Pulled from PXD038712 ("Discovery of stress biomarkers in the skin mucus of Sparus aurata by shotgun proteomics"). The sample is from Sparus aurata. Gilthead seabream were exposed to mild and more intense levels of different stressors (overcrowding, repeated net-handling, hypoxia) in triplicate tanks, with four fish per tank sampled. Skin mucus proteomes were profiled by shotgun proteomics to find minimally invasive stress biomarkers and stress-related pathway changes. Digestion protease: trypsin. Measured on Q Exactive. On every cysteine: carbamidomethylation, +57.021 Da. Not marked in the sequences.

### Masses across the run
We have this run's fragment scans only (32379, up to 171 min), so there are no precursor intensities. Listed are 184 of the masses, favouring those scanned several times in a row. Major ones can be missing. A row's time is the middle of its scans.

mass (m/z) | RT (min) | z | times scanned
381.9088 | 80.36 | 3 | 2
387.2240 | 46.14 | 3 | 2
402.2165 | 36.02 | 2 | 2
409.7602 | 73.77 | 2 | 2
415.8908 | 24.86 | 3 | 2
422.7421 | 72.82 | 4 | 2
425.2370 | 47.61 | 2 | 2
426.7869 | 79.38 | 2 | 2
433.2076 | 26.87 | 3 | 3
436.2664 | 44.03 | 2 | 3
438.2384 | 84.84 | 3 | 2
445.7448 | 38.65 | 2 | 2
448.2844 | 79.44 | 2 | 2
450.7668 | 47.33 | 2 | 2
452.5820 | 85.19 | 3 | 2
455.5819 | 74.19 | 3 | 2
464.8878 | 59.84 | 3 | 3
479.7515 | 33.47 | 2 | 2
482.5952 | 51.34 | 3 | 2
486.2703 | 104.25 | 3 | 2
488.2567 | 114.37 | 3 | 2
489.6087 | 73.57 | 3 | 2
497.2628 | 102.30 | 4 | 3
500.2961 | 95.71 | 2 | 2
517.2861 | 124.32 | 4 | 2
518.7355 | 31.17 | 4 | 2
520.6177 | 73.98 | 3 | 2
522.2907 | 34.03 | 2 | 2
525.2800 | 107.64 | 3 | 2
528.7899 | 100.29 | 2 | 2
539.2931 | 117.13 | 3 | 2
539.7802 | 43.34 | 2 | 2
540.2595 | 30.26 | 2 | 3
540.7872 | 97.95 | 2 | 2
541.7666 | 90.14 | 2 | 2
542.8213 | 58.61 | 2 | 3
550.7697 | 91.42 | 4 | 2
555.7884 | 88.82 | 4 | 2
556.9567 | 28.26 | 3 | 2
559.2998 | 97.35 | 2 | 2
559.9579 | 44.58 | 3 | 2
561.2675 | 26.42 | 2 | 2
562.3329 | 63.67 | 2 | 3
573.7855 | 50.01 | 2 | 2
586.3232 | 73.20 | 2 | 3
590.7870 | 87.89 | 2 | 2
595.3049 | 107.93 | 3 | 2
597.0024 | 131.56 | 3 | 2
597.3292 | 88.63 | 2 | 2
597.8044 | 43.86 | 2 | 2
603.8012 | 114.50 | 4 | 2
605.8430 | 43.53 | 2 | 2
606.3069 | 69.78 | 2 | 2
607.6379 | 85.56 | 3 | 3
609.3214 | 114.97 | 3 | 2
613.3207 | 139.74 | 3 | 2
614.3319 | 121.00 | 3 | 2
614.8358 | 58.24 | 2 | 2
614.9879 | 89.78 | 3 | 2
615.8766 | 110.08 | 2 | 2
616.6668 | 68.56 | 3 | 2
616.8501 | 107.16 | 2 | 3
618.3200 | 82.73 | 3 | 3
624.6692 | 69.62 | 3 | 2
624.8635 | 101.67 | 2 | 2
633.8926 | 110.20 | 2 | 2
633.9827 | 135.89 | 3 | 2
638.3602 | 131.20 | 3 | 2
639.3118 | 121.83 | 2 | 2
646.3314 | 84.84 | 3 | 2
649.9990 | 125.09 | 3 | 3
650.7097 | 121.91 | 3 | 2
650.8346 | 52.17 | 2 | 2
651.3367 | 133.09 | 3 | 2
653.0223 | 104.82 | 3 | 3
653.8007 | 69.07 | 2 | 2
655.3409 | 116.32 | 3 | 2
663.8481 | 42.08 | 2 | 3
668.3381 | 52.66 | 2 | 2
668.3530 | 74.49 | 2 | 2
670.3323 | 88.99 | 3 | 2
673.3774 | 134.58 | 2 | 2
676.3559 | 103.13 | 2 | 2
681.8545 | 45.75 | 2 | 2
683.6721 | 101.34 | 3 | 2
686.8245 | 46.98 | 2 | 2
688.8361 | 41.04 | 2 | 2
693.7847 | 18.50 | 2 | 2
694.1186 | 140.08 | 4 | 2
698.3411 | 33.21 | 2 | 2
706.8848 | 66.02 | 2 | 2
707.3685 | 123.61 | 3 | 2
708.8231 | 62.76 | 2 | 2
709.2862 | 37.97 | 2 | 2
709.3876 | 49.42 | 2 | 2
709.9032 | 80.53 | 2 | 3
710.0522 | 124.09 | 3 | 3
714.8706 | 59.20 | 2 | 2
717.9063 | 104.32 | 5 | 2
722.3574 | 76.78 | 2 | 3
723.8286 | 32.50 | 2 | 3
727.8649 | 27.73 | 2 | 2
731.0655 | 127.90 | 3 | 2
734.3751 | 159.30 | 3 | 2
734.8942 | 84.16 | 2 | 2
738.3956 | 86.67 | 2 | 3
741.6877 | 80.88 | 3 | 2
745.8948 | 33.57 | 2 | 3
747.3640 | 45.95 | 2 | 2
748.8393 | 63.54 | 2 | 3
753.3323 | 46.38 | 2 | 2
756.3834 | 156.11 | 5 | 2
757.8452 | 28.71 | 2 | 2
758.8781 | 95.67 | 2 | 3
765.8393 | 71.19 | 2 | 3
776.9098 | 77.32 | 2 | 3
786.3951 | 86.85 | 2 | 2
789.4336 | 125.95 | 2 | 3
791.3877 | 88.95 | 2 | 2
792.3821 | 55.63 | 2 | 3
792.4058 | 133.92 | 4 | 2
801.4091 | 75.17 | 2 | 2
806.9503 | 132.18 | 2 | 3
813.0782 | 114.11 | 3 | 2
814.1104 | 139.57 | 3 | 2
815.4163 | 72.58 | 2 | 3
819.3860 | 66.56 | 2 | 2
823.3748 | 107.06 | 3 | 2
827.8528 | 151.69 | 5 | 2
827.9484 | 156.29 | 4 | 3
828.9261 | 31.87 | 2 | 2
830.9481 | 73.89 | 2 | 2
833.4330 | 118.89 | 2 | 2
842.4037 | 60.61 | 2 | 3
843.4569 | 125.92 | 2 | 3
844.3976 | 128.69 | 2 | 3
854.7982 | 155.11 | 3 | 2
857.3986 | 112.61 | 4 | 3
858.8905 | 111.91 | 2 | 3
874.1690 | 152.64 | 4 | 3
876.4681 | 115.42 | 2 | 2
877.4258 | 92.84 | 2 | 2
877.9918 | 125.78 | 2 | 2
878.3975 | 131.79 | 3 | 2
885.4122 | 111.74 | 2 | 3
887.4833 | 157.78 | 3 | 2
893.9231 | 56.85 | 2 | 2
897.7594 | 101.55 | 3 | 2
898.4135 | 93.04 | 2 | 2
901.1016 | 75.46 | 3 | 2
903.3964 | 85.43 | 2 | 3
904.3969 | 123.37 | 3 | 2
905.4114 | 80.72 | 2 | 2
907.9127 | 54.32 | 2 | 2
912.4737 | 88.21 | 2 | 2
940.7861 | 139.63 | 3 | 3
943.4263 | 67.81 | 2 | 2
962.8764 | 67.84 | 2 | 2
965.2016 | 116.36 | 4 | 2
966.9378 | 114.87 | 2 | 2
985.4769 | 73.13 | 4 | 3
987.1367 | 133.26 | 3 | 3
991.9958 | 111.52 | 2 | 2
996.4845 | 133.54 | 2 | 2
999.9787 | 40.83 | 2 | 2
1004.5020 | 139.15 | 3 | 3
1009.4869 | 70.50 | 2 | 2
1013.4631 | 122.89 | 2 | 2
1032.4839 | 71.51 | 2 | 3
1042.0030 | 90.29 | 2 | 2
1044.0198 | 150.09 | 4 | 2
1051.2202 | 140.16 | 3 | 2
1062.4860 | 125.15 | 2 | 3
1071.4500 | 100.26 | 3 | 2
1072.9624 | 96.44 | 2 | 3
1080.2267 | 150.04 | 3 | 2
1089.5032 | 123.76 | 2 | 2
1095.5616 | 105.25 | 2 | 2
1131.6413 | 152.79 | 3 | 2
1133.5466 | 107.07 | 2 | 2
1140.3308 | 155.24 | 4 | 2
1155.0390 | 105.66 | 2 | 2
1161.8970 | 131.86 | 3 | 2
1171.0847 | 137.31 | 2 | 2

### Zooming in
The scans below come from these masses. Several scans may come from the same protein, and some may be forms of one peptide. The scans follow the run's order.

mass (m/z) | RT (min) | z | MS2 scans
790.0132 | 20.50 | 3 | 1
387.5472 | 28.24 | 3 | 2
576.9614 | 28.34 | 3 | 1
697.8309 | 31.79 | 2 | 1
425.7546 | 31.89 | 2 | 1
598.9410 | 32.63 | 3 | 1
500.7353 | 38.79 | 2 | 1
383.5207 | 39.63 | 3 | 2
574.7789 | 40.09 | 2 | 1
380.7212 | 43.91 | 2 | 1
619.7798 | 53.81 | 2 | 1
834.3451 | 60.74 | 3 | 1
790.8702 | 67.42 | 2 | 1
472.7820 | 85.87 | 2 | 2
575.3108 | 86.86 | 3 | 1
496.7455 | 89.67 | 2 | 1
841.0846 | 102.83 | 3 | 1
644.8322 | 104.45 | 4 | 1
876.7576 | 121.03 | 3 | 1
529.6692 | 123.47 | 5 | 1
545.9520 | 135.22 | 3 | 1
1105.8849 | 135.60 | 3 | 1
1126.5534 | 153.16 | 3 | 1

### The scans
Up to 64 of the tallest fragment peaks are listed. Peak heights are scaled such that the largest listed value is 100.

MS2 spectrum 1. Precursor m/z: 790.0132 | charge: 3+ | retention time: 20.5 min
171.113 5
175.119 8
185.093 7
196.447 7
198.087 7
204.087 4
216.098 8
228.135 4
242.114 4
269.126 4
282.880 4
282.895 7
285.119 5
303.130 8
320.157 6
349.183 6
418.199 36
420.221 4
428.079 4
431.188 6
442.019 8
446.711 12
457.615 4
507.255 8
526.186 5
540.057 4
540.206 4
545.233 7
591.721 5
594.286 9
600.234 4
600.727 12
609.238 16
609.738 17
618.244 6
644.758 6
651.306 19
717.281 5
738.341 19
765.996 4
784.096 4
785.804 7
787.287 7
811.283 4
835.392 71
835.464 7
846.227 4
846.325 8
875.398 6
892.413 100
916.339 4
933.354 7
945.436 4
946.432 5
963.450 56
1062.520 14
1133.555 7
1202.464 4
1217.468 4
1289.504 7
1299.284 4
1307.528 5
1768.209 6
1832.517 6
Fragment ions:
- y1, 175.119
- y3, 349.183
- y4, 420.221
- y5, 507.255
- y6, 594.286
- y7, 651.306
- y8, 738.341
- y9, 835.392
- y9++, 418.199
- y10, 892.413
- y10++, 446.711
- y11, 963.450
- y12, 1062.520
- y13, 1133.555
- b3, 303.130
- b4, 431.188
- b5, 545.233
- b7, 717.281
- b8, 846.325
- b9, 933.354
- y11-H2O, 945.436
- y11-NH3, 946.432
- b3-H2O, 285.119
- b12-H2O, 1217.468
- internal AV, 171.113
- internal PS, 185.093
- internal SQ-H2O, 198.087
- internal SQ, 216.098
- internal VAG, 228.135
- internal GPS, 242.114
Top candidate: SSQQNGDESSQSAVAGPSGSSASSR (confidence 99%)
Source protein: Replication termination factor 2 (RTF2, A0A671WQ07)

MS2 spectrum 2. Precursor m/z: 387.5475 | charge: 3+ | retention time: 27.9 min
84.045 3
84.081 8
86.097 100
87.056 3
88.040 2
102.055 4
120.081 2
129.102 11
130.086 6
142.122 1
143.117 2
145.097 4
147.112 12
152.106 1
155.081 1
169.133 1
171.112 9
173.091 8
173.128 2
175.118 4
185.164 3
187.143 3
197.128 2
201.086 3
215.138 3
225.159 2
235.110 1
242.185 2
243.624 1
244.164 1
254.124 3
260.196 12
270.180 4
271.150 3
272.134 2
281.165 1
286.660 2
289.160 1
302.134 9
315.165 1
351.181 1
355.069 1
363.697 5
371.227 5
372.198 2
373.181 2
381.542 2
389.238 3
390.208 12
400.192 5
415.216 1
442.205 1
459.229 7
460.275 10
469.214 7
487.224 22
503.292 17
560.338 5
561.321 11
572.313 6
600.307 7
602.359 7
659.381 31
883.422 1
Fragment ions:
- y1, 147.112
- y2, 260.196
- y3, 389.238
- y4, 460.275
- y5, 561.321
- y5++, 281.165
- b2, 271.150
- b3, 400.192
- b4, 487.224
- b5, 600.307
- b6++, 351.181
- y1-H2O, 129.102
- y1-NH3, 130.086
- y2-H2O, 242.185
- y3-H2O, 371.227
- b2-NH3, 254.124
- b4-H2O, 469.214
- b4-H2O++, 235.110
- b8-H2O, 883.422
- a1, 87.056
- a3, 372.198
- a4, 459.229
- a5, 572.313
- precursor-H2O+++, 381.542
- internal TA-CO, 145.097
- internal TA-H2O, 155.081
- internal TA, 173.091
- internal LT-CO, 187.143
- internal LT-H2O, 197.128
- internal AE, 201.086
- internal LT, 215.138
- internal TAE, 302.134
- internal RES, 373.181
- internal LTAE, 415.216
- imm E-H2O, 84.045
- imm K-NH3, 84.081
- imm L/I, 86.097
- imm E, 102.055
Top candidate: NRESLTAEIK (confidence 99%)
Source protein: Glutathione S-transferase rho (LOC115579343, A0A671U158)

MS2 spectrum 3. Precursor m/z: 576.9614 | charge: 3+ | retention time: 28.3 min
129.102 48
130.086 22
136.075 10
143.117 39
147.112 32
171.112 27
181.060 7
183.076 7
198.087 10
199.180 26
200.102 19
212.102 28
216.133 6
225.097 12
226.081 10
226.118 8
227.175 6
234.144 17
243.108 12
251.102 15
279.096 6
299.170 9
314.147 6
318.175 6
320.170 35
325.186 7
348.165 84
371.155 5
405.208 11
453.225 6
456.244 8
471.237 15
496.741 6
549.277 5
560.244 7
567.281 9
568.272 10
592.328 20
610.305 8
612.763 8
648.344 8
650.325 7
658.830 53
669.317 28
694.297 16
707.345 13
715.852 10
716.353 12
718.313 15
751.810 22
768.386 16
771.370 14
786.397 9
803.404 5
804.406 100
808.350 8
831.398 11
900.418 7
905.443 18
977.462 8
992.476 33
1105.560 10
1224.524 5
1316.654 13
Fragment ions:
- y1, 147.112
- y3, 318.175
- y4, 405.208
- y5, 568.272
- y6, 669.317
- y7, 768.386
- y8, 905.443
- y8++, 453.225
- y9, 992.476
- y9++, 496.741
- y10, 1105.560
- y11++, 610.305
- y12, 1316.654
- y12++, 658.830
- y13++, 715.852
- b2, 171.112
- b3, 299.170
- y1-H2O, 129.102
- y1-NH3, 130.086
- y13-NH3++, 707.345
- y14-NH3++, 771.370
- a2, 143.117
- internal AQN, 314.147
- internal PNI, 325.186
- internal PNISH, 549.277
- internal PNISHV, 648.344
- imm Y, 136.075
- y13++ 13C, 716.353
Top candidate: VAQNPNISHVTYSGNK (confidence 99%)
Source protein: Aldehyde dehydrogenase 16 family, member A1 (aldh16a1, A0A671X9Q7)

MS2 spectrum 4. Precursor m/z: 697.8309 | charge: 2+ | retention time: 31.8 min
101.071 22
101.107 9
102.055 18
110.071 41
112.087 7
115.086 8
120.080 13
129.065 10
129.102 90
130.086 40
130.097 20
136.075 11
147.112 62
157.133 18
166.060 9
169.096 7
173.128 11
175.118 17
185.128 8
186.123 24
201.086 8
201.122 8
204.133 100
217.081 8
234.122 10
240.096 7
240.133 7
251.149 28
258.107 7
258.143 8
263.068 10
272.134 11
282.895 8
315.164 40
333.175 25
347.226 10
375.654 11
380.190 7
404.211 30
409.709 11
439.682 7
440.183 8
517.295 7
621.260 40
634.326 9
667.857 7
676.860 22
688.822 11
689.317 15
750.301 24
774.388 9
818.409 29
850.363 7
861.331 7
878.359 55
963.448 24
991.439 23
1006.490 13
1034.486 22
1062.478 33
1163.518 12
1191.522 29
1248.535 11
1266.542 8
Fragment ions:
- y1, 147.112
- y2, 204.133
- y3, 333.175
- y4, 404.211
- y5, 517.295
- y7, 774.388
- b2, 272.134
- b5, 621.260
- b6, 750.301
- b6++, 375.654
- b7, 878.359
- b7++, 439.682
- b8, 991.439
- b9, 1062.478
- b10, 1191.522
- b11, 1248.535
- y1-H2O, 129.102
- y1-NH3, 130.086
- y2-H2O, 186.123
- y3-H2O, 315.164
- b7-NH3, 861.331
- a7, 850.363
- a8, 963.448
- a9, 1034.486
- a10, 1163.518
- precursor-H2O++, 688.822
- precursor-NH3++, 689.317
- internal LA-CO, 157.133
- internal LA, 185.128
- internal AE, 201.086
- internal EQ-H2O, 240.096
- internal EQ, 258.107
- imm Q, 101.071
- imm K, 101.107
- imm E, 102.055
- imm R-NH3, 112.087
- imm F, 120.080
- b7++ 13C, 440.183
Top candidate: RDFSDEQLAEGK (confidence 99%)
Source protein: Transgelin (TAGLN, A0A671X4V3)

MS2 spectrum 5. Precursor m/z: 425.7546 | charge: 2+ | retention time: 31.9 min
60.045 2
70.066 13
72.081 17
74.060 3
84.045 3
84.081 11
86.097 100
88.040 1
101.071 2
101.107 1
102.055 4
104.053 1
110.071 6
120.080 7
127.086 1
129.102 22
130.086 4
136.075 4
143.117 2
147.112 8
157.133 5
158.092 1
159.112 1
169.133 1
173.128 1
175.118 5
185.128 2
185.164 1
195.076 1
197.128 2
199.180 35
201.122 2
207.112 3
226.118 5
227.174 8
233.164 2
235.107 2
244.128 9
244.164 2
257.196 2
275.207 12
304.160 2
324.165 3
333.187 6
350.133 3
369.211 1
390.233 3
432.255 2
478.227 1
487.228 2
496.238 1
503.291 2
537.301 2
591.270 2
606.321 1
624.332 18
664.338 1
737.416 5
Fragment ions:
- y1, 147.112
- y2, 275.207
- y3, 390.233
- y4, 537.301
- y5, 624.332
- y6, 737.416
- y6++, 369.211
- b2, 227.174
- y1-H2O, 129.102
- y1-NH3, 130.086
- y2-H2O, 257.196
- y5-H2O, 606.321
- y5-NH3++, 304.160
- a2, 199.180
- internal LS-CO, 173.128
- internal LS, 201.122
- internal SF-CO, 207.112
- internal SF, 235.107
- internal DK, 244.128
- internal SFD, 350.133
- internal SFDK, 478.227
- imm S, 60.045
- imm K-NH3, 84.081
- imm L/I, 86.097
- imm D, 88.040
- imm K, 101.107
- imm F, 120.080
Top candidate: LLSFDKK (confidence 99%)
Source protein: Glutathione S-transferase rho (LOC115579343, A0A671U158)
Likely co-fragmented peptide: SVHYPGEAVGTR (3+, m/z 424.88): y1 175.118, b3 324.165, y3 333.187, y4 432.255, b4 487.228, y5 503.291

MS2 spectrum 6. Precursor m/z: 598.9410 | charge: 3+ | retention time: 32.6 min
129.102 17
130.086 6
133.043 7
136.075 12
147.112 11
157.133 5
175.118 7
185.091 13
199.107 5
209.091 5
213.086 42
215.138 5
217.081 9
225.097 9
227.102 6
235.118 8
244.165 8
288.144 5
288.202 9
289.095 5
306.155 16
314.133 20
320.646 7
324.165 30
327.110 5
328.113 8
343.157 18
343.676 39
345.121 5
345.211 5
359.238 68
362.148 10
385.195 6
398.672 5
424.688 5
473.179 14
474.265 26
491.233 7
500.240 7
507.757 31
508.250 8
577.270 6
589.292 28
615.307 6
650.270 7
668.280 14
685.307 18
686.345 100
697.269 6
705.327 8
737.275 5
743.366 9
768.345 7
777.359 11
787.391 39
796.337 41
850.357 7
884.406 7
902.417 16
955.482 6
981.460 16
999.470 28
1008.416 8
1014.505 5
Fragment ions:
- y3, 359.238
- y4, 474.265
- y5, 589.292
- y6, 686.345
- y6++, 343.676
- y7, 787.391
- y8, 902.417
- y9, 999.470
- y9++, 500.240
- b3, 324.165
- b5, 508.250
- b6, 668.280
- b7, 796.337
- b7++, 398.672
- b9, 1008.416
- y7-H2O++, 385.195
- y8-H2O, 884.406
- y9-H2O, 981.460
- y9-H2O++, 491.233
- b3-H2O, 306.155
- b6-H2O, 650.270
- a7, 768.345
- internal PS, 185.091
- internal TP, 199.107
- internal PD, 213.086
- internal DT, 217.081
- internal SH, 225.097
- internal HP, 235.118
- internal CQ, 289.095
- internal PDT, 314.133
- internal PSC-H2O, 327.110
- internal PDD, 328.113
- internal PSC, 345.121
- internal PSCQ, 473.179
- imm C(cam), 133.043
Top candidate: VSHPSCQPDTPDDLRA (confidence 99%)
Source protein: Maleylacetoacetate isomerase (GSTZ1, A0A671U9Y0)

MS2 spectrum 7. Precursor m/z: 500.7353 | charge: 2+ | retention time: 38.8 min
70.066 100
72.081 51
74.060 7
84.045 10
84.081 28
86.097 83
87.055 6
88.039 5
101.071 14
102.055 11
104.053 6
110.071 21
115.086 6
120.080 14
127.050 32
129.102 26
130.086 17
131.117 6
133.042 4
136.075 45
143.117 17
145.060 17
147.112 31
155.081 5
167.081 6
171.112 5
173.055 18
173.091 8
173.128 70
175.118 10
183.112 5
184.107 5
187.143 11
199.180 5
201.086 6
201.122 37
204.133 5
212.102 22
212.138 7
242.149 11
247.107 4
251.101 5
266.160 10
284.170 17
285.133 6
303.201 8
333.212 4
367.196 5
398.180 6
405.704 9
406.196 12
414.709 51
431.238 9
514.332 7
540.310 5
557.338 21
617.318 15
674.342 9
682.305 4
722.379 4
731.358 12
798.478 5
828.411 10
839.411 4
Fragment ions:
- y1, 147.112
- y2, 284.170
- y3, 431.238
- y4, 617.318
- y5, 731.358
- y6, 828.411
- y6++, 414.709
- b2, 173.055
- y1-H2O, 129.102
- y1-NH3, 130.086
- y2-H2O, 266.160
- y6-NH3++, 406.196
- a2, 145.060
- internal PNW, 398.180
- internal PNWFH, 682.305
- imm P, 70.066
- imm K-NH3, 84.081
- imm N, 87.055
- imm D, 88.039
- imm H, 110.071
- imm F, 120.080
Top candidate: GDPNWFHK (confidence 99%)
Source protein: Transgelin (TAGLN, A0A671X4V3)

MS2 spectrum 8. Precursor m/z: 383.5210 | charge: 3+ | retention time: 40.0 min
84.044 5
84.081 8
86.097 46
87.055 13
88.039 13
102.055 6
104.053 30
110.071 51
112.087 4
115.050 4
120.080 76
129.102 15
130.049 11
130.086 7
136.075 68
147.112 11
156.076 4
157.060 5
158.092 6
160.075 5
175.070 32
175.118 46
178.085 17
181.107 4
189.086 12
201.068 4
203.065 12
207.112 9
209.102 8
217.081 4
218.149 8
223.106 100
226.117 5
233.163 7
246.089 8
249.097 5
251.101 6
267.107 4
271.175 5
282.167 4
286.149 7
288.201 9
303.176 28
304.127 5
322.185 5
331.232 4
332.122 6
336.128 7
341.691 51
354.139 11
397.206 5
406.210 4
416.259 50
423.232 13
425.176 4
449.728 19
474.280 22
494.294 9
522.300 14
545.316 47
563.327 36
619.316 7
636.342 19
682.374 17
Fragment ions:
- y1, 175.118
- y2, 288.201
- y3, 474.280
- y4, 545.316
- y5, 682.374
- y5++, 341.691
- y6++, 406.210
- y7++, 449.728
- b2, 251.101
- y1-NH3, 158.092
- y2-NH3, 271.175
- y6-H2O++, 397.206
- a2, 223.106
- internal HA-CO, 181.107
- internal SE-CO, 189.086
- internal HA, 209.102
- internal SE, 217.081
- internal EH-H2O, 249.097
- internal EH, 267.107
- internal SEH-H2O, 336.128
- internal SEH, 354.139
- internal SEHA, 425.176
- imm E-H2O, 84.044
- imm L/I, 86.097
- imm E, 102.055
- imm H, 110.071
- imm R-NH3, 112.087
- imm Y, 136.075
Top candidate: SYSEHAWIR (confidence 99%)
Source protein: Galactose-specific lectin nattectin-like (LOC115584950, A0A671U3V0)

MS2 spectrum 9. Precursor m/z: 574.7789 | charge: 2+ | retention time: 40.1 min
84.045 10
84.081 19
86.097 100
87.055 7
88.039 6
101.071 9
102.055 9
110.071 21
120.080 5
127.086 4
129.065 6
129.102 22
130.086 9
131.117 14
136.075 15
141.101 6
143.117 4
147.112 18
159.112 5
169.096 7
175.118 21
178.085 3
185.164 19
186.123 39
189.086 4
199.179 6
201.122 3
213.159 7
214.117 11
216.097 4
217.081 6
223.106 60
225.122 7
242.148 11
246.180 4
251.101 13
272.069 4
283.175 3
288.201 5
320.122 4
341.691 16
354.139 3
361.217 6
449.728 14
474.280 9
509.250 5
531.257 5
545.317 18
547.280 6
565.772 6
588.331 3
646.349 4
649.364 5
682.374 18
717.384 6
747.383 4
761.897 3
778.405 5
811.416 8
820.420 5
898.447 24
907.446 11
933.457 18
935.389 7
Same neutral mass as scan 8, at another charge and at about the same time. Shared peaks include that scan's b2, y1, y2, y3, y4, y5, y5++ and y7++.
Fragment ions:
- y1, 175.118
- y2, 288.201
- y3, 474.280
- y4, 545.317
- y5, 682.374
- y5++, 341.691
- y6, 811.416
- y7, 898.447
- y7++, 449.728
- y8++, 531.257
- b2, 251.101
- b3-H2O, 320.122
- a2, 223.106
- precursor-H2O++, 565.772
- internal SE-CO, 189.086
- internal SE, 217.081
- internal SEH, 354.139
- imm E-H2O, 84.045
- imm L/I, 86.097
- imm E, 102.055
- imm H, 110.071
- imm Y, 136.075
Top candidate: SYSEHAWIR (confidence 99%)
Source protein: Galactose-specific lectin nattectin-like (LOC115584950, A0A671U3V0)

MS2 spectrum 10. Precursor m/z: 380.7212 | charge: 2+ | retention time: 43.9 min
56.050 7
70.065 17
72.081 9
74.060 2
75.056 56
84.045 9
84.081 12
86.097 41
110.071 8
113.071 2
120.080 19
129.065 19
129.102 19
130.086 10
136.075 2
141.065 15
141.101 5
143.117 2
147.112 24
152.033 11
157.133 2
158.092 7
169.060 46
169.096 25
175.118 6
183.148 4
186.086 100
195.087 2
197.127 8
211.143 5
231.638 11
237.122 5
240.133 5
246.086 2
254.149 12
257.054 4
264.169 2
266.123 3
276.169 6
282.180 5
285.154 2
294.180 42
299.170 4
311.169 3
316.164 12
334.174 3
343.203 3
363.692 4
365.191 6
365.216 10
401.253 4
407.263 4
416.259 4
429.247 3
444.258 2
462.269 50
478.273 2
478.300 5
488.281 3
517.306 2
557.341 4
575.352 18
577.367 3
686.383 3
Fragment ions:
- y1, 147.112
- y2, 294.180
- y3, 365.216
- y4, 462.269
- y4++, 231.638
- y5, 575.352
- b2, 186.086
- b3, 299.170
- y1-H2O, 129.102
- y1-NH3, 130.086
- y2-H2O, 276.169
- y4-H2O, 444.258
- y6-NH3, 686.383
- b2-NH3, 169.060
- a2, 158.092
- internal PA-CO, 141.101
- internal PA, 169.096
- internal LP-CO, 183.148
- internal LP, 211.143
- internal LPA, 282.180
- internal PAF, 316.164
- internal LPAF, 429.247
- imm P, 70.065
- imm Q-NH3, 84.045
- imm K-NH3, 84.081
- imm L/I, 86.097
- imm F, 120.080
Top candidate: GQLPAFK (confidence 99%)
Source protein: Glutathione S-transferase rho (LOC115579343, A0A671U158)

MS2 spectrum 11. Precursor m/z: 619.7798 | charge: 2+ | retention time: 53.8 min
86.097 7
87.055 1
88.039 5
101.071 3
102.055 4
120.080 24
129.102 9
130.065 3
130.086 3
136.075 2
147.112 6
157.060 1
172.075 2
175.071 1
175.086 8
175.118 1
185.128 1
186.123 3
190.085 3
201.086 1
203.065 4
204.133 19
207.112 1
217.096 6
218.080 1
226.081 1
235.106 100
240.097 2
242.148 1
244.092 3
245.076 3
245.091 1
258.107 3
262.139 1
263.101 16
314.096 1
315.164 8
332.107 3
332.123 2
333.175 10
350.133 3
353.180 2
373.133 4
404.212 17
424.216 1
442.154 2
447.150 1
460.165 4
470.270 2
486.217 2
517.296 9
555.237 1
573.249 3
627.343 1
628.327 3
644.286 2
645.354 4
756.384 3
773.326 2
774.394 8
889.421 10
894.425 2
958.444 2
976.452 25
Relative to scan 4, the neutral mass is about 156.10 Da lighter. Shared peaks include that scan's y1, y2, y3, y4, y5 and y7.
Fragment ions:
- y1, 147.112
- y2, 204.133
- y3, 333.175
- y4, 404.212
- y5, 517.296
- y6, 645.354
- y7, 774.394
- y8, 889.421
- y9, 976.452
- b2, 263.101
- b3, 350.133
- y1-H2O, 129.102
- y1-NH3, 130.086
- y2-H2O, 186.123
- y3-H2O, 315.164
- y6-H2O, 627.343
- y6-NH3, 628.327
- y7-H2O, 756.384
- y9-H2O, 958.444
- b2-H2O, 245.091
- b3-H2O, 332.123
- b4-H2O, 447.150
- a1, 88.039
- a2, 235.106
- internal SD-CO, 175.071
- internal LA, 185.128
- internal AE, 201.086
- internal SD, 203.065
- internal EQ-H2O, 240.097
- internal QL, 242.148
- internal DE, 245.076
- internal EQ, 258.107
- internal SDE-H2O, 314.096
- internal SDE, 332.107
- internal DEQ, 373.133
- internal SDEQ, 460.165
- internal DEQL, 486.217
- imm L/I, 86.097
- imm Q, 101.071
- imm E, 102.055
- imm F, 120.080
Top candidate: DFSDEQLAEGK (confidence 99%)
Source protein: Transgelin (TAGLN, A0A671X4V3)

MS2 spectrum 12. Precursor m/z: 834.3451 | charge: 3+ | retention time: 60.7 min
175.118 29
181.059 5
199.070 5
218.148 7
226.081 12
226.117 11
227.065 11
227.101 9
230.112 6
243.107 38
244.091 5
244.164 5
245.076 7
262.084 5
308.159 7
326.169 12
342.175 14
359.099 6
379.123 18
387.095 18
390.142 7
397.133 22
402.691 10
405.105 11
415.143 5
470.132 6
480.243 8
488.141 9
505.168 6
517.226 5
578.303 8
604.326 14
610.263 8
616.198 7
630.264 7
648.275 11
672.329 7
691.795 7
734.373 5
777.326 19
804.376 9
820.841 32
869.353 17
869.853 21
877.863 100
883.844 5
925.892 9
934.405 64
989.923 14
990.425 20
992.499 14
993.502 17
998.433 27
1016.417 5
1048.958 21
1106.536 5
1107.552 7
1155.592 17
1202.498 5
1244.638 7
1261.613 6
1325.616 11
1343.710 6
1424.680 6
Fragment ions:
- y1, 175.118
- y5, 648.275
- y6, 804.376
- y6++, 402.691
- y8++, 517.226
- y9++, 610.263
- y10++, 691.795
- y12++, 777.326
- y13++, 820.841
- y14++, 877.863
- y15++, 934.405
- y16++, 998.433
- y17++, 1048.958
- b2, 245.076
- b3, 405.105
- y5-H2O, 630.264
- y8-NH3, 1016.417
- y9-NH3, 1202.498
- y14-NH3++, 869.353
- y15-NH3++, 925.892
- y16-NH3++, 989.923
- b2-H2O, 227.065
- b3-H2O, 387.095
- b4-H2O, 488.141
- b5-H2O, 616.198
- internal TQ, 230.112
- internal CT, 262.084
- internal CTQ, 390.142
- internal DCTQ, 505.168
- y14-NH3++ 13C, 869.853
- y16-NH3++ 13C, 990.425
Top candidate: EDCTQINSGNYWNDRPCTDR (confidence 99%)
Source protein: Galactose-specific lectin nattectin-like (LOC115584950, A0A671U3V0)

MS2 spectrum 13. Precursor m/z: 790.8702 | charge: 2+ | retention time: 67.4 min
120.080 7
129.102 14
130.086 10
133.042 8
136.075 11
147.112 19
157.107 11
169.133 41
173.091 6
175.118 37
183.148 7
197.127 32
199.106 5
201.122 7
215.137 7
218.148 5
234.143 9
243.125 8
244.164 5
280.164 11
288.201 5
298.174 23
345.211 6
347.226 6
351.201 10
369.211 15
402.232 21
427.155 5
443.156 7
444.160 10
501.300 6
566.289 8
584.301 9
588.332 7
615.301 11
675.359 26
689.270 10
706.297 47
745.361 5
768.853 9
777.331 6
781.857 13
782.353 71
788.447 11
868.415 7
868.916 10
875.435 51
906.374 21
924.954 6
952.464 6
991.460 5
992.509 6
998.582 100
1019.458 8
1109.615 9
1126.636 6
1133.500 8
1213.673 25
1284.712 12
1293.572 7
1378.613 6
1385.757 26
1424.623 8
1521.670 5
Fragment ions:
- y1, 175.118
- y2, 288.201
- y5, 675.359
- y7, 875.435
- y11, 1293.572
- y12, 1424.623
- b6, 706.297
- b7, 777.331
- b8, 906.374
- b9, 1019.458
- b10, 1133.500
- y1-H2O, 157.107
- b6-NH3, 689.270
- a9, 991.460
- precursor-H2O++, 781.857
- precursor-NH3++, 782.353
- imm C(cam), 133.042
Top candidate: RMTMADAELNCIR (confidence 99%)
Source protein: Galactose-specific lectin nattectin-like (LOC115584950, A0A671U3V0)

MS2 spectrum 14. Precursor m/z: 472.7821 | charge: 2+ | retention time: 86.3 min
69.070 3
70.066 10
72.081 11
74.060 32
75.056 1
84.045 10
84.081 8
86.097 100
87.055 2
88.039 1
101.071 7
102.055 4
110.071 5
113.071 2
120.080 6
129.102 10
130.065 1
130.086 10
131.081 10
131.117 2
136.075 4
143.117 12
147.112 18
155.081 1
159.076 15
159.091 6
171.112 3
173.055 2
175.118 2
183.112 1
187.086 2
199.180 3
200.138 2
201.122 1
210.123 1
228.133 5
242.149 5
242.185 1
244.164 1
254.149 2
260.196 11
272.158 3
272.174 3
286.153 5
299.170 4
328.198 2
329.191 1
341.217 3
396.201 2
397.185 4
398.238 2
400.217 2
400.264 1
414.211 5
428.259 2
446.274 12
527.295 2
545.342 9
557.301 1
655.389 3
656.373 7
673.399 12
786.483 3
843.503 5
Fragment ions:
- y1, 147.112
- y2, 260.196
- y3, 446.274
- y4, 545.342
- y5, 673.399
- y6, 786.483
- y7, 843.503
- b2, 159.076
- b3, 272.158
- b4, 400.217
- y1-H2O, 129.102
- y1-NH3, 130.086
- y2-H2O, 242.185
- y5-NH3, 656.373
- b3-H2O, 254.149
- a1, 74.060
- a2, 131.081
- a3, 244.164
- internal GI-CO, 143.117
- internal GI, 171.112
- internal QV-CO, 200.138
- internal QV, 228.133
- internal IQ, 242.149
- internal VW, 286.153
- internal GIQ, 299.170
- internal IQV, 341.217
- internal GIQV, 398.238
- internal QVW, 414.211
- internal IQVW, 527.295
- imm V, 72.081
- imm Q-NH3, 84.045
- imm K-NH3, 84.081
- imm L/I, 86.097
- imm Q, 101.071
- imm W, 159.091
Top candidate: TGIQVWLK (confidence 99%)
Source protein: Transgelin (TAGLN, A0A671X4V3)

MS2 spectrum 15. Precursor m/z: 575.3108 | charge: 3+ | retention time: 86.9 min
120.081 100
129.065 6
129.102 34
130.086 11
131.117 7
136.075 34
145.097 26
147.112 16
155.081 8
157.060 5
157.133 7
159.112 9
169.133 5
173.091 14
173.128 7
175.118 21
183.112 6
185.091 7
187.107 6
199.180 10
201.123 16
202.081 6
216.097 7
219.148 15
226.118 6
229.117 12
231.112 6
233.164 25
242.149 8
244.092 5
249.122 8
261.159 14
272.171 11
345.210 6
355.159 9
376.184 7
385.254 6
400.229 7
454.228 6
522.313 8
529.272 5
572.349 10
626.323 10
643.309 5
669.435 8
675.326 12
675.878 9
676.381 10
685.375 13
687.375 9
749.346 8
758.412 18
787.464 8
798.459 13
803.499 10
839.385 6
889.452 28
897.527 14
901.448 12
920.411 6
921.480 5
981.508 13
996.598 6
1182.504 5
Fragment ions:
- y1, 175.118
- y2, 272.171
- y3, 385.254
- y4, 522.313
- y5, 685.375
- y6, 798.459
- y7, 897.527
- y8, 996.598
- y12++, 675.878
- b2, 173.091
- b2-H2O, 155.081
- a2, 145.097
- internal PGA, 226.118
- internal PGAE, 355.159
- internal PGAEV, 454.228
- imm Y, 136.075
- y12++ 13C, 676.381
Top candidate: TANSPGAEVVLYHLPR (confidence 99%)
Source protein: Regulator of MON1-CCZ1 (RMC1, A0A671WV29)

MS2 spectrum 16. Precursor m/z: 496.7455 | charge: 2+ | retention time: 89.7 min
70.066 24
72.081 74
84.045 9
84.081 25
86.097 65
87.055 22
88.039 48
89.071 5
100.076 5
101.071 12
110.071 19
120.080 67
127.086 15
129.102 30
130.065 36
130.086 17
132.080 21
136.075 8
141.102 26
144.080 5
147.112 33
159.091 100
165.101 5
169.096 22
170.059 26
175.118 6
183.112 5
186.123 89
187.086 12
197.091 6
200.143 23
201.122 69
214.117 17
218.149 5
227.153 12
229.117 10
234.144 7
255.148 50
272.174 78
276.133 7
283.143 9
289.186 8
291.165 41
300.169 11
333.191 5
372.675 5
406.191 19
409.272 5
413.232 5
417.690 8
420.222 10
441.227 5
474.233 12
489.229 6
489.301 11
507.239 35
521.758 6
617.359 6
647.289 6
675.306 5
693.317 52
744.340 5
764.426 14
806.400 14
Fragment ions:
- y1, 147.112
- y2, 234.144
- y3, 291.165
- y4, 406.191
- y5, 507.239
- y6, 693.317
- y7, 806.400
- b2, 300.169
- y1-H2O, 129.102
- y1-NH3, 130.086
- y5-H2O, 489.229
- y6-H2O, 675.306
- a2, 272.174
- imm K-NH3, 84.081
- imm L/I, 86.097
- imm D, 88.039
- imm W, 159.091
Top candidate: WLWTDGSK (confidence 99%)
Source protein: a variant or close relative of Galactose-specific lectin nattectin-like (LOC115584950, A0A671U3V0)

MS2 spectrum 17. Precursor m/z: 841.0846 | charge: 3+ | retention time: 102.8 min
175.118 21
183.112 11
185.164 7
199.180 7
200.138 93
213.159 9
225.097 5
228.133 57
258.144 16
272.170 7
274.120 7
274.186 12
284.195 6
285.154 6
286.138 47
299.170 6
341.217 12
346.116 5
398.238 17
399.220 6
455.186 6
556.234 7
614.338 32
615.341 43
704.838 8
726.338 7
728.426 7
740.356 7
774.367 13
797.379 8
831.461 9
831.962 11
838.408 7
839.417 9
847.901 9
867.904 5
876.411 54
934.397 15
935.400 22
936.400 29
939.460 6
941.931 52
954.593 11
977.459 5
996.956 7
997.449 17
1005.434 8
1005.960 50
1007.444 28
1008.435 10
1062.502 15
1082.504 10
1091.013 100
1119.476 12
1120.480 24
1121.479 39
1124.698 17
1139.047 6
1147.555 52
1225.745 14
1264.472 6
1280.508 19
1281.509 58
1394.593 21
Fragment ions:
- y1, 175.118
- y2, 272.170
- y14++, 704.838
- y15++, 740.356
- y16++, 797.379
- y17++, 847.901
- y18++, 876.411
- y19++, 941.931
- y20++, 1005.960
- y21++, 1062.502
- y22++, 1091.013
- y23++, 1147.555
- b2, 228.133
- b3, 341.217
- b4, 398.238
- y9-NH3, 977.459
- y18-NH3++, 867.904
- y20-H2O++, 996.956
- y20-NH3++, 997.449
- y22-NH3++, 1082.504
- y23-NH3++, 1139.047
- a2, 200.138
- internal IIG, 284.195
- internal GLQ, 299.170
Top candidate: NIIGLQMGTNAGASQAGMTGYGRPR (confidence 99%)
Source protein: Transgelin (TAGLN, A0A671X4V3)

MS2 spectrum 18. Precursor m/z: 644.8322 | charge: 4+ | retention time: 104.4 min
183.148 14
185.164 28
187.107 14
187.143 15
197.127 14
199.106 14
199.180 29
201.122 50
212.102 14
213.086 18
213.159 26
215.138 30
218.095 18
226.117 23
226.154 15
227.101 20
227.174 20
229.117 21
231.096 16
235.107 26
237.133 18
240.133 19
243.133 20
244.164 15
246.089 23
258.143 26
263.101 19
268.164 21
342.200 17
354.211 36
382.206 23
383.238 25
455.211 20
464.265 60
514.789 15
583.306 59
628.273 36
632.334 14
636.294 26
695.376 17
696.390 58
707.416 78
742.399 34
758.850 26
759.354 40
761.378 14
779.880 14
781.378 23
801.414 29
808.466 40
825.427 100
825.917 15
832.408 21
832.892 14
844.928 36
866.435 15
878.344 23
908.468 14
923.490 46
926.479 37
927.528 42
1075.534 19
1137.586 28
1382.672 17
Fragment ions: no ion series assigned
Top candidate: not identified

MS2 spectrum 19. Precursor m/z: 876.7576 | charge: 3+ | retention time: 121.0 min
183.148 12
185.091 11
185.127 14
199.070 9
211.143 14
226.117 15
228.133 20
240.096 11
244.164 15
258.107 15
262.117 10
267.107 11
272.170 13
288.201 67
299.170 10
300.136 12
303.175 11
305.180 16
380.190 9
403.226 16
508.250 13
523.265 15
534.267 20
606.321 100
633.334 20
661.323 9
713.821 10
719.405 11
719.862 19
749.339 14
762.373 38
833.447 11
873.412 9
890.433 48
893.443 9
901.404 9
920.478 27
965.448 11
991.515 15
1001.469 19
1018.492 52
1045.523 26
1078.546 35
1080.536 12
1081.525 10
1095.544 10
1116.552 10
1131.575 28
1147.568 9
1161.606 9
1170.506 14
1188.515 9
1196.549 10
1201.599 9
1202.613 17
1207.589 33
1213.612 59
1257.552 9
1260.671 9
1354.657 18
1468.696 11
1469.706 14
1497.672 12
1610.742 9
Fragment ions:
- y2, 288.201
- y3, 403.226
- y4, 534.267
- y5, 633.334
- y6, 762.373
- y7, 890.433
- y8, 1018.492
- y9, 1131.575
- y10, 1202.613
- b2, 267.107
- b3, 380.190
- b5, 508.250
- b9, 893.443
- b11, 1081.525
- b12, 1196.549
- b14++, 713.821
- b15, 1497.672
- b15++, 749.339
- b16, 1610.742
- y7-NH3, 873.412
- y8-NH3, 1001.469
- internal GAV, 228.133
Top candidate: EHLGAVGQTSTDTEALQQEVMDLR (confidence 99%)
Source protein: MYC binding protein (LOC115567438, A0A671W9E7)

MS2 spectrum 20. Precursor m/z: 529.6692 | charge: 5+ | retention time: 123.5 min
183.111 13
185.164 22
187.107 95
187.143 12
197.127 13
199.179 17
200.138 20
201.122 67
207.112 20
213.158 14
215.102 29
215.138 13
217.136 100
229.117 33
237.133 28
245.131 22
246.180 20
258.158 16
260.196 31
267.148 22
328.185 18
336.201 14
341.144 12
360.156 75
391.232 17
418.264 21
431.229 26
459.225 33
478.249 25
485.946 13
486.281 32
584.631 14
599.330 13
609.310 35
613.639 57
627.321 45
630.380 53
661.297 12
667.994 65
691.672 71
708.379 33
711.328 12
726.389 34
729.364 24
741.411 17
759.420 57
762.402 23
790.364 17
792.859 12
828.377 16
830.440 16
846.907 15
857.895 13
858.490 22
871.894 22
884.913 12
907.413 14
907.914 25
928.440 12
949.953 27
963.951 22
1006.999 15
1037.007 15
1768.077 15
Fragment ions:
- y2, 260.196
- y4, 418.264
- y5++, 267.148
- y8++, 478.249
- y14+++, 584.631
- y15+++, 613.639
- y16+++, 667.994
- y17++, 1037.007
- y17+++, 691.672
- y18+++, 729.364
- b2, 245.131
- b3, 360.156
- b4, 459.225
- y4-NH3++, 201.122
- b10-H2O++, 609.310
- a2, 217.136
- a4, 431.229
- internal VI-CO, 185.164
- internal DV-CO, 187.107
- internal VP, 197.127
- internal VI, 213.158
- internal DV, 215.102
- internal ID, 229.117
- internal IDV, 328.185
Top candidate: MIDVIAYSWRVPEEERHDSALK (confidence 99%)
Source protein: Glutathione S-transferase rho (LOC115579343, A0A671U158)

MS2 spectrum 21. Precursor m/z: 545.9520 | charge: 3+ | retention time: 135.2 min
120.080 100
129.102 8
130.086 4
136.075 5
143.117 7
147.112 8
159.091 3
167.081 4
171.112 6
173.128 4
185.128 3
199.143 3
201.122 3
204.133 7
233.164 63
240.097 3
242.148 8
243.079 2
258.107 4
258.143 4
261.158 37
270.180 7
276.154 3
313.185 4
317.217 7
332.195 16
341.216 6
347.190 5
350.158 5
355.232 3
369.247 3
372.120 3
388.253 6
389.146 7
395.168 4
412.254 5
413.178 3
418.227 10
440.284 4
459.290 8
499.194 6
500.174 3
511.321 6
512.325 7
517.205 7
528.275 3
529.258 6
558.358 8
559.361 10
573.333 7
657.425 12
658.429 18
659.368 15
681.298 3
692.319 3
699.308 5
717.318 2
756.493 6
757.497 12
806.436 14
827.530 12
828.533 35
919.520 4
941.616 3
Fragment ions:
- y1, 147.112
- y2, 276.154
- y3, 347.190
- y4, 418.227
- y6, 659.368
- y7, 806.436
- y8, 919.520
- b3, 389.146
- b4, 517.205
- b6, 717.318
- y1-H2O, 129.102
- y1-NH3, 130.086
- y2-H2O, 258.143
- y5-H2O, 528.275
- y5-NH3, 529.258
- b2-NH3, 243.079
- b3-NH3, 372.120
- b4-H2O, 499.194
- b4-NH3, 500.174
- b6-H2O, 699.308
- internal LQA, 313.185
- imm F, 120.080
Top candidate: QMEQISLFLQAAEK (confidence 99%)
Source protein: Transgelin (TAGLN, A0A671X4V3)

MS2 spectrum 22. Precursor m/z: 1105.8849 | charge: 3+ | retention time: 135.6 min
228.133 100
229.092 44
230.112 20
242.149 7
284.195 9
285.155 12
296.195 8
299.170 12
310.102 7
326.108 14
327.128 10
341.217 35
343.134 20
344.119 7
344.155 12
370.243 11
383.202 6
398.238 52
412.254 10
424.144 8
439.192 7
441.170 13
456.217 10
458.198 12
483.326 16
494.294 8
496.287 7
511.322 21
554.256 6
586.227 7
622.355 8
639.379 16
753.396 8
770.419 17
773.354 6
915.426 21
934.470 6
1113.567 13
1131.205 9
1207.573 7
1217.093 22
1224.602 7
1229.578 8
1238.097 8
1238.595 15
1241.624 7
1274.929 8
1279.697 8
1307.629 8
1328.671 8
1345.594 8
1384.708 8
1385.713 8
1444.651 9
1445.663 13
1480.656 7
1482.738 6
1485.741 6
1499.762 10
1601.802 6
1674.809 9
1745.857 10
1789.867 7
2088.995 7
Fragment ions:
- y2, 230.112
- y3, 344.155
- y4, 458.198
- y13, 1499.762
- b2, 228.133
- b3, 341.217
- b4, 398.238
- b5, 511.322
- b6, 639.379
- b7, 770.419
- b11, 1113.567
- b13, 1241.624
- y3-NH3, 327.128
- y4-NH3, 441.170
- y5-NH3, 554.256
- y13-NH3, 1482.738
- b5-NH3, 494.294
- b6-NH3, 622.355
- b7-NH3, 753.396
- b13-NH3, 1224.602
- b26-H2O++, 1307.629
- a4, 370.243
- a5, 483.326
- internal NN, 229.092
- internal LQ, 242.149
- internal IIG, 284.195
- internal GLQ, 299.170
- internal NNN, 343.134
- internal PR[+0.9840]Q, 383.202
- internal IGLQ, 412.254
- internal INNN, 456.217
- internal PR[+0.9840]QI, 496.287
Top candidate: NIIGLQMGTNAGASQAGMTGYGRPR[+0.9840]QIINNNP (confidence 30%) / NIIGLQMGTNAGASQAGMTGYGR[+0.9840]PRQIINNNP (confidence 10%)
Same sequence; the site is what is uncertain.
Source protein: Transgelin (TAGLN, A0A671X4V3), if the peptide is right

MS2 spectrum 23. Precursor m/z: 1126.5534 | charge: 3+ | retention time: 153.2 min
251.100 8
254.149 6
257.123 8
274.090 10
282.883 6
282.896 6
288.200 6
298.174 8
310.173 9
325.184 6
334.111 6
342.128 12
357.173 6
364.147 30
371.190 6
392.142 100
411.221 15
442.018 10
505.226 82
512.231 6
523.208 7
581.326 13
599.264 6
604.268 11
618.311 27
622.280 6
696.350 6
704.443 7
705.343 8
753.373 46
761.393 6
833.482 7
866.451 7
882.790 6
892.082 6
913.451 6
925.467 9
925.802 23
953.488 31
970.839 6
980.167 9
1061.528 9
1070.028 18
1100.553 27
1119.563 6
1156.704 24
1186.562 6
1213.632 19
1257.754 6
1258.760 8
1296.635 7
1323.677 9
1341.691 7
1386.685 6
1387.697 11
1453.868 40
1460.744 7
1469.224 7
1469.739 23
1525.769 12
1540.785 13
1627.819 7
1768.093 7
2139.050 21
Fragment ions: no ion series assigned
Top candidate: none found

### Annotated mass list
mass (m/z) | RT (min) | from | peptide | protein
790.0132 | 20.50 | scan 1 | SSQQNGDESSQSAVAGPSGSSASSR | RTF2
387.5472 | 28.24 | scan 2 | NRESLTAEIK | Glutathione S-transferase rho (A0A671U158)
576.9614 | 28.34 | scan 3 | VAQNPNISHVTYSGNK | aldh16a1
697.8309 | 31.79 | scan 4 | RDFSDEQLAEGK | TAGLN
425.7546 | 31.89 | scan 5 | LLSFDKK | Glutathione S-transferase rho (A0A671U158)
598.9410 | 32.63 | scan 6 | VSHPSCQPDTPDDLRA | GSTZ1
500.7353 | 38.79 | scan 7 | GDPNWFHK | TAGLN
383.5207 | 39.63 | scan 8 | SYSEHAWIR | Galactose-specific lectin nattectin-like (A0A671U3V0)
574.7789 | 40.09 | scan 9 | SYSEHAWIR | Galactose-specific lectin nattectin-like (A0A671U3V0)
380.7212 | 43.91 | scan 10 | GQLPAFK | Glutathione S-transferase rho (A0A671U158)
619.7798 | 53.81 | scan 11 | DFSDEQLAEGK | TAGLN
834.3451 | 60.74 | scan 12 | EDCTQINSGNYWNDRPCTDR | Galactose-specific lectin nattectin-like (A0A671U3V0)
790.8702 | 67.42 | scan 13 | RMTMADAELNCIR | Galactose-specific lectin nattectin-like (A0A671U3V0)
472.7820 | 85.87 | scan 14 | TGIQVWLK | TAGLN
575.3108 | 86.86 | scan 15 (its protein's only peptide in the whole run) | TANSPGAEVVLYHLPR | RMC1 (rests on one peptide)
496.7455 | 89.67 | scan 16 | WLWTDGSK | a variant or close relative of Galactose-specific lectin nattectin-like (A0A671U3V0)
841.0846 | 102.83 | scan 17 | NIIGLQMGTNAGASQAGMTGYGRPR | TAGLN
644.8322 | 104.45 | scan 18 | not assigned | -
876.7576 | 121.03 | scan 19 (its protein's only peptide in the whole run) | EHLGAVGQTSTDTEALQQEVMDLR | MYC binding protein (A0A671W9E7) (rests on one peptide)
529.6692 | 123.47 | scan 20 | MIDVIAYSWRVPEEERHDSALK | Glutathione S-transferase rho (A0A671U158)
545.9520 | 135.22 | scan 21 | QMEQISLFLQAAEK | TAGLN
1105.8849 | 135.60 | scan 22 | NIIGLQMGTNAGASQAGMTGYGRPR[+0.9840]QIINNNP (only a guess) | TAGLN, if the peptide is right
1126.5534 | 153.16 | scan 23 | not assigned | -

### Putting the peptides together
- Scans 2, 5, 10 and 20: 4 peptides of Glutathione S-transferase rho (LOC115579343, A0A671U158). These scans cover residues 106-112, 126-132, 184-205 and 207-216 of its 296 residues.
- Scans 4, 7, 11, 14, 17 and 21: 6 peptides of Transgelin (TAGLN, A0A671X4V3). These scans cover residues 60-67, 98-111, 155-162 and 169-205 of its 212 residues. Scan 22 may belong here too.
- Scans 8, 9, 12, 13 and 16: 4 peptides of Galactose-specific lectin nattectin-like (LOC115584950, A0A671U3V0) or of its close relatives.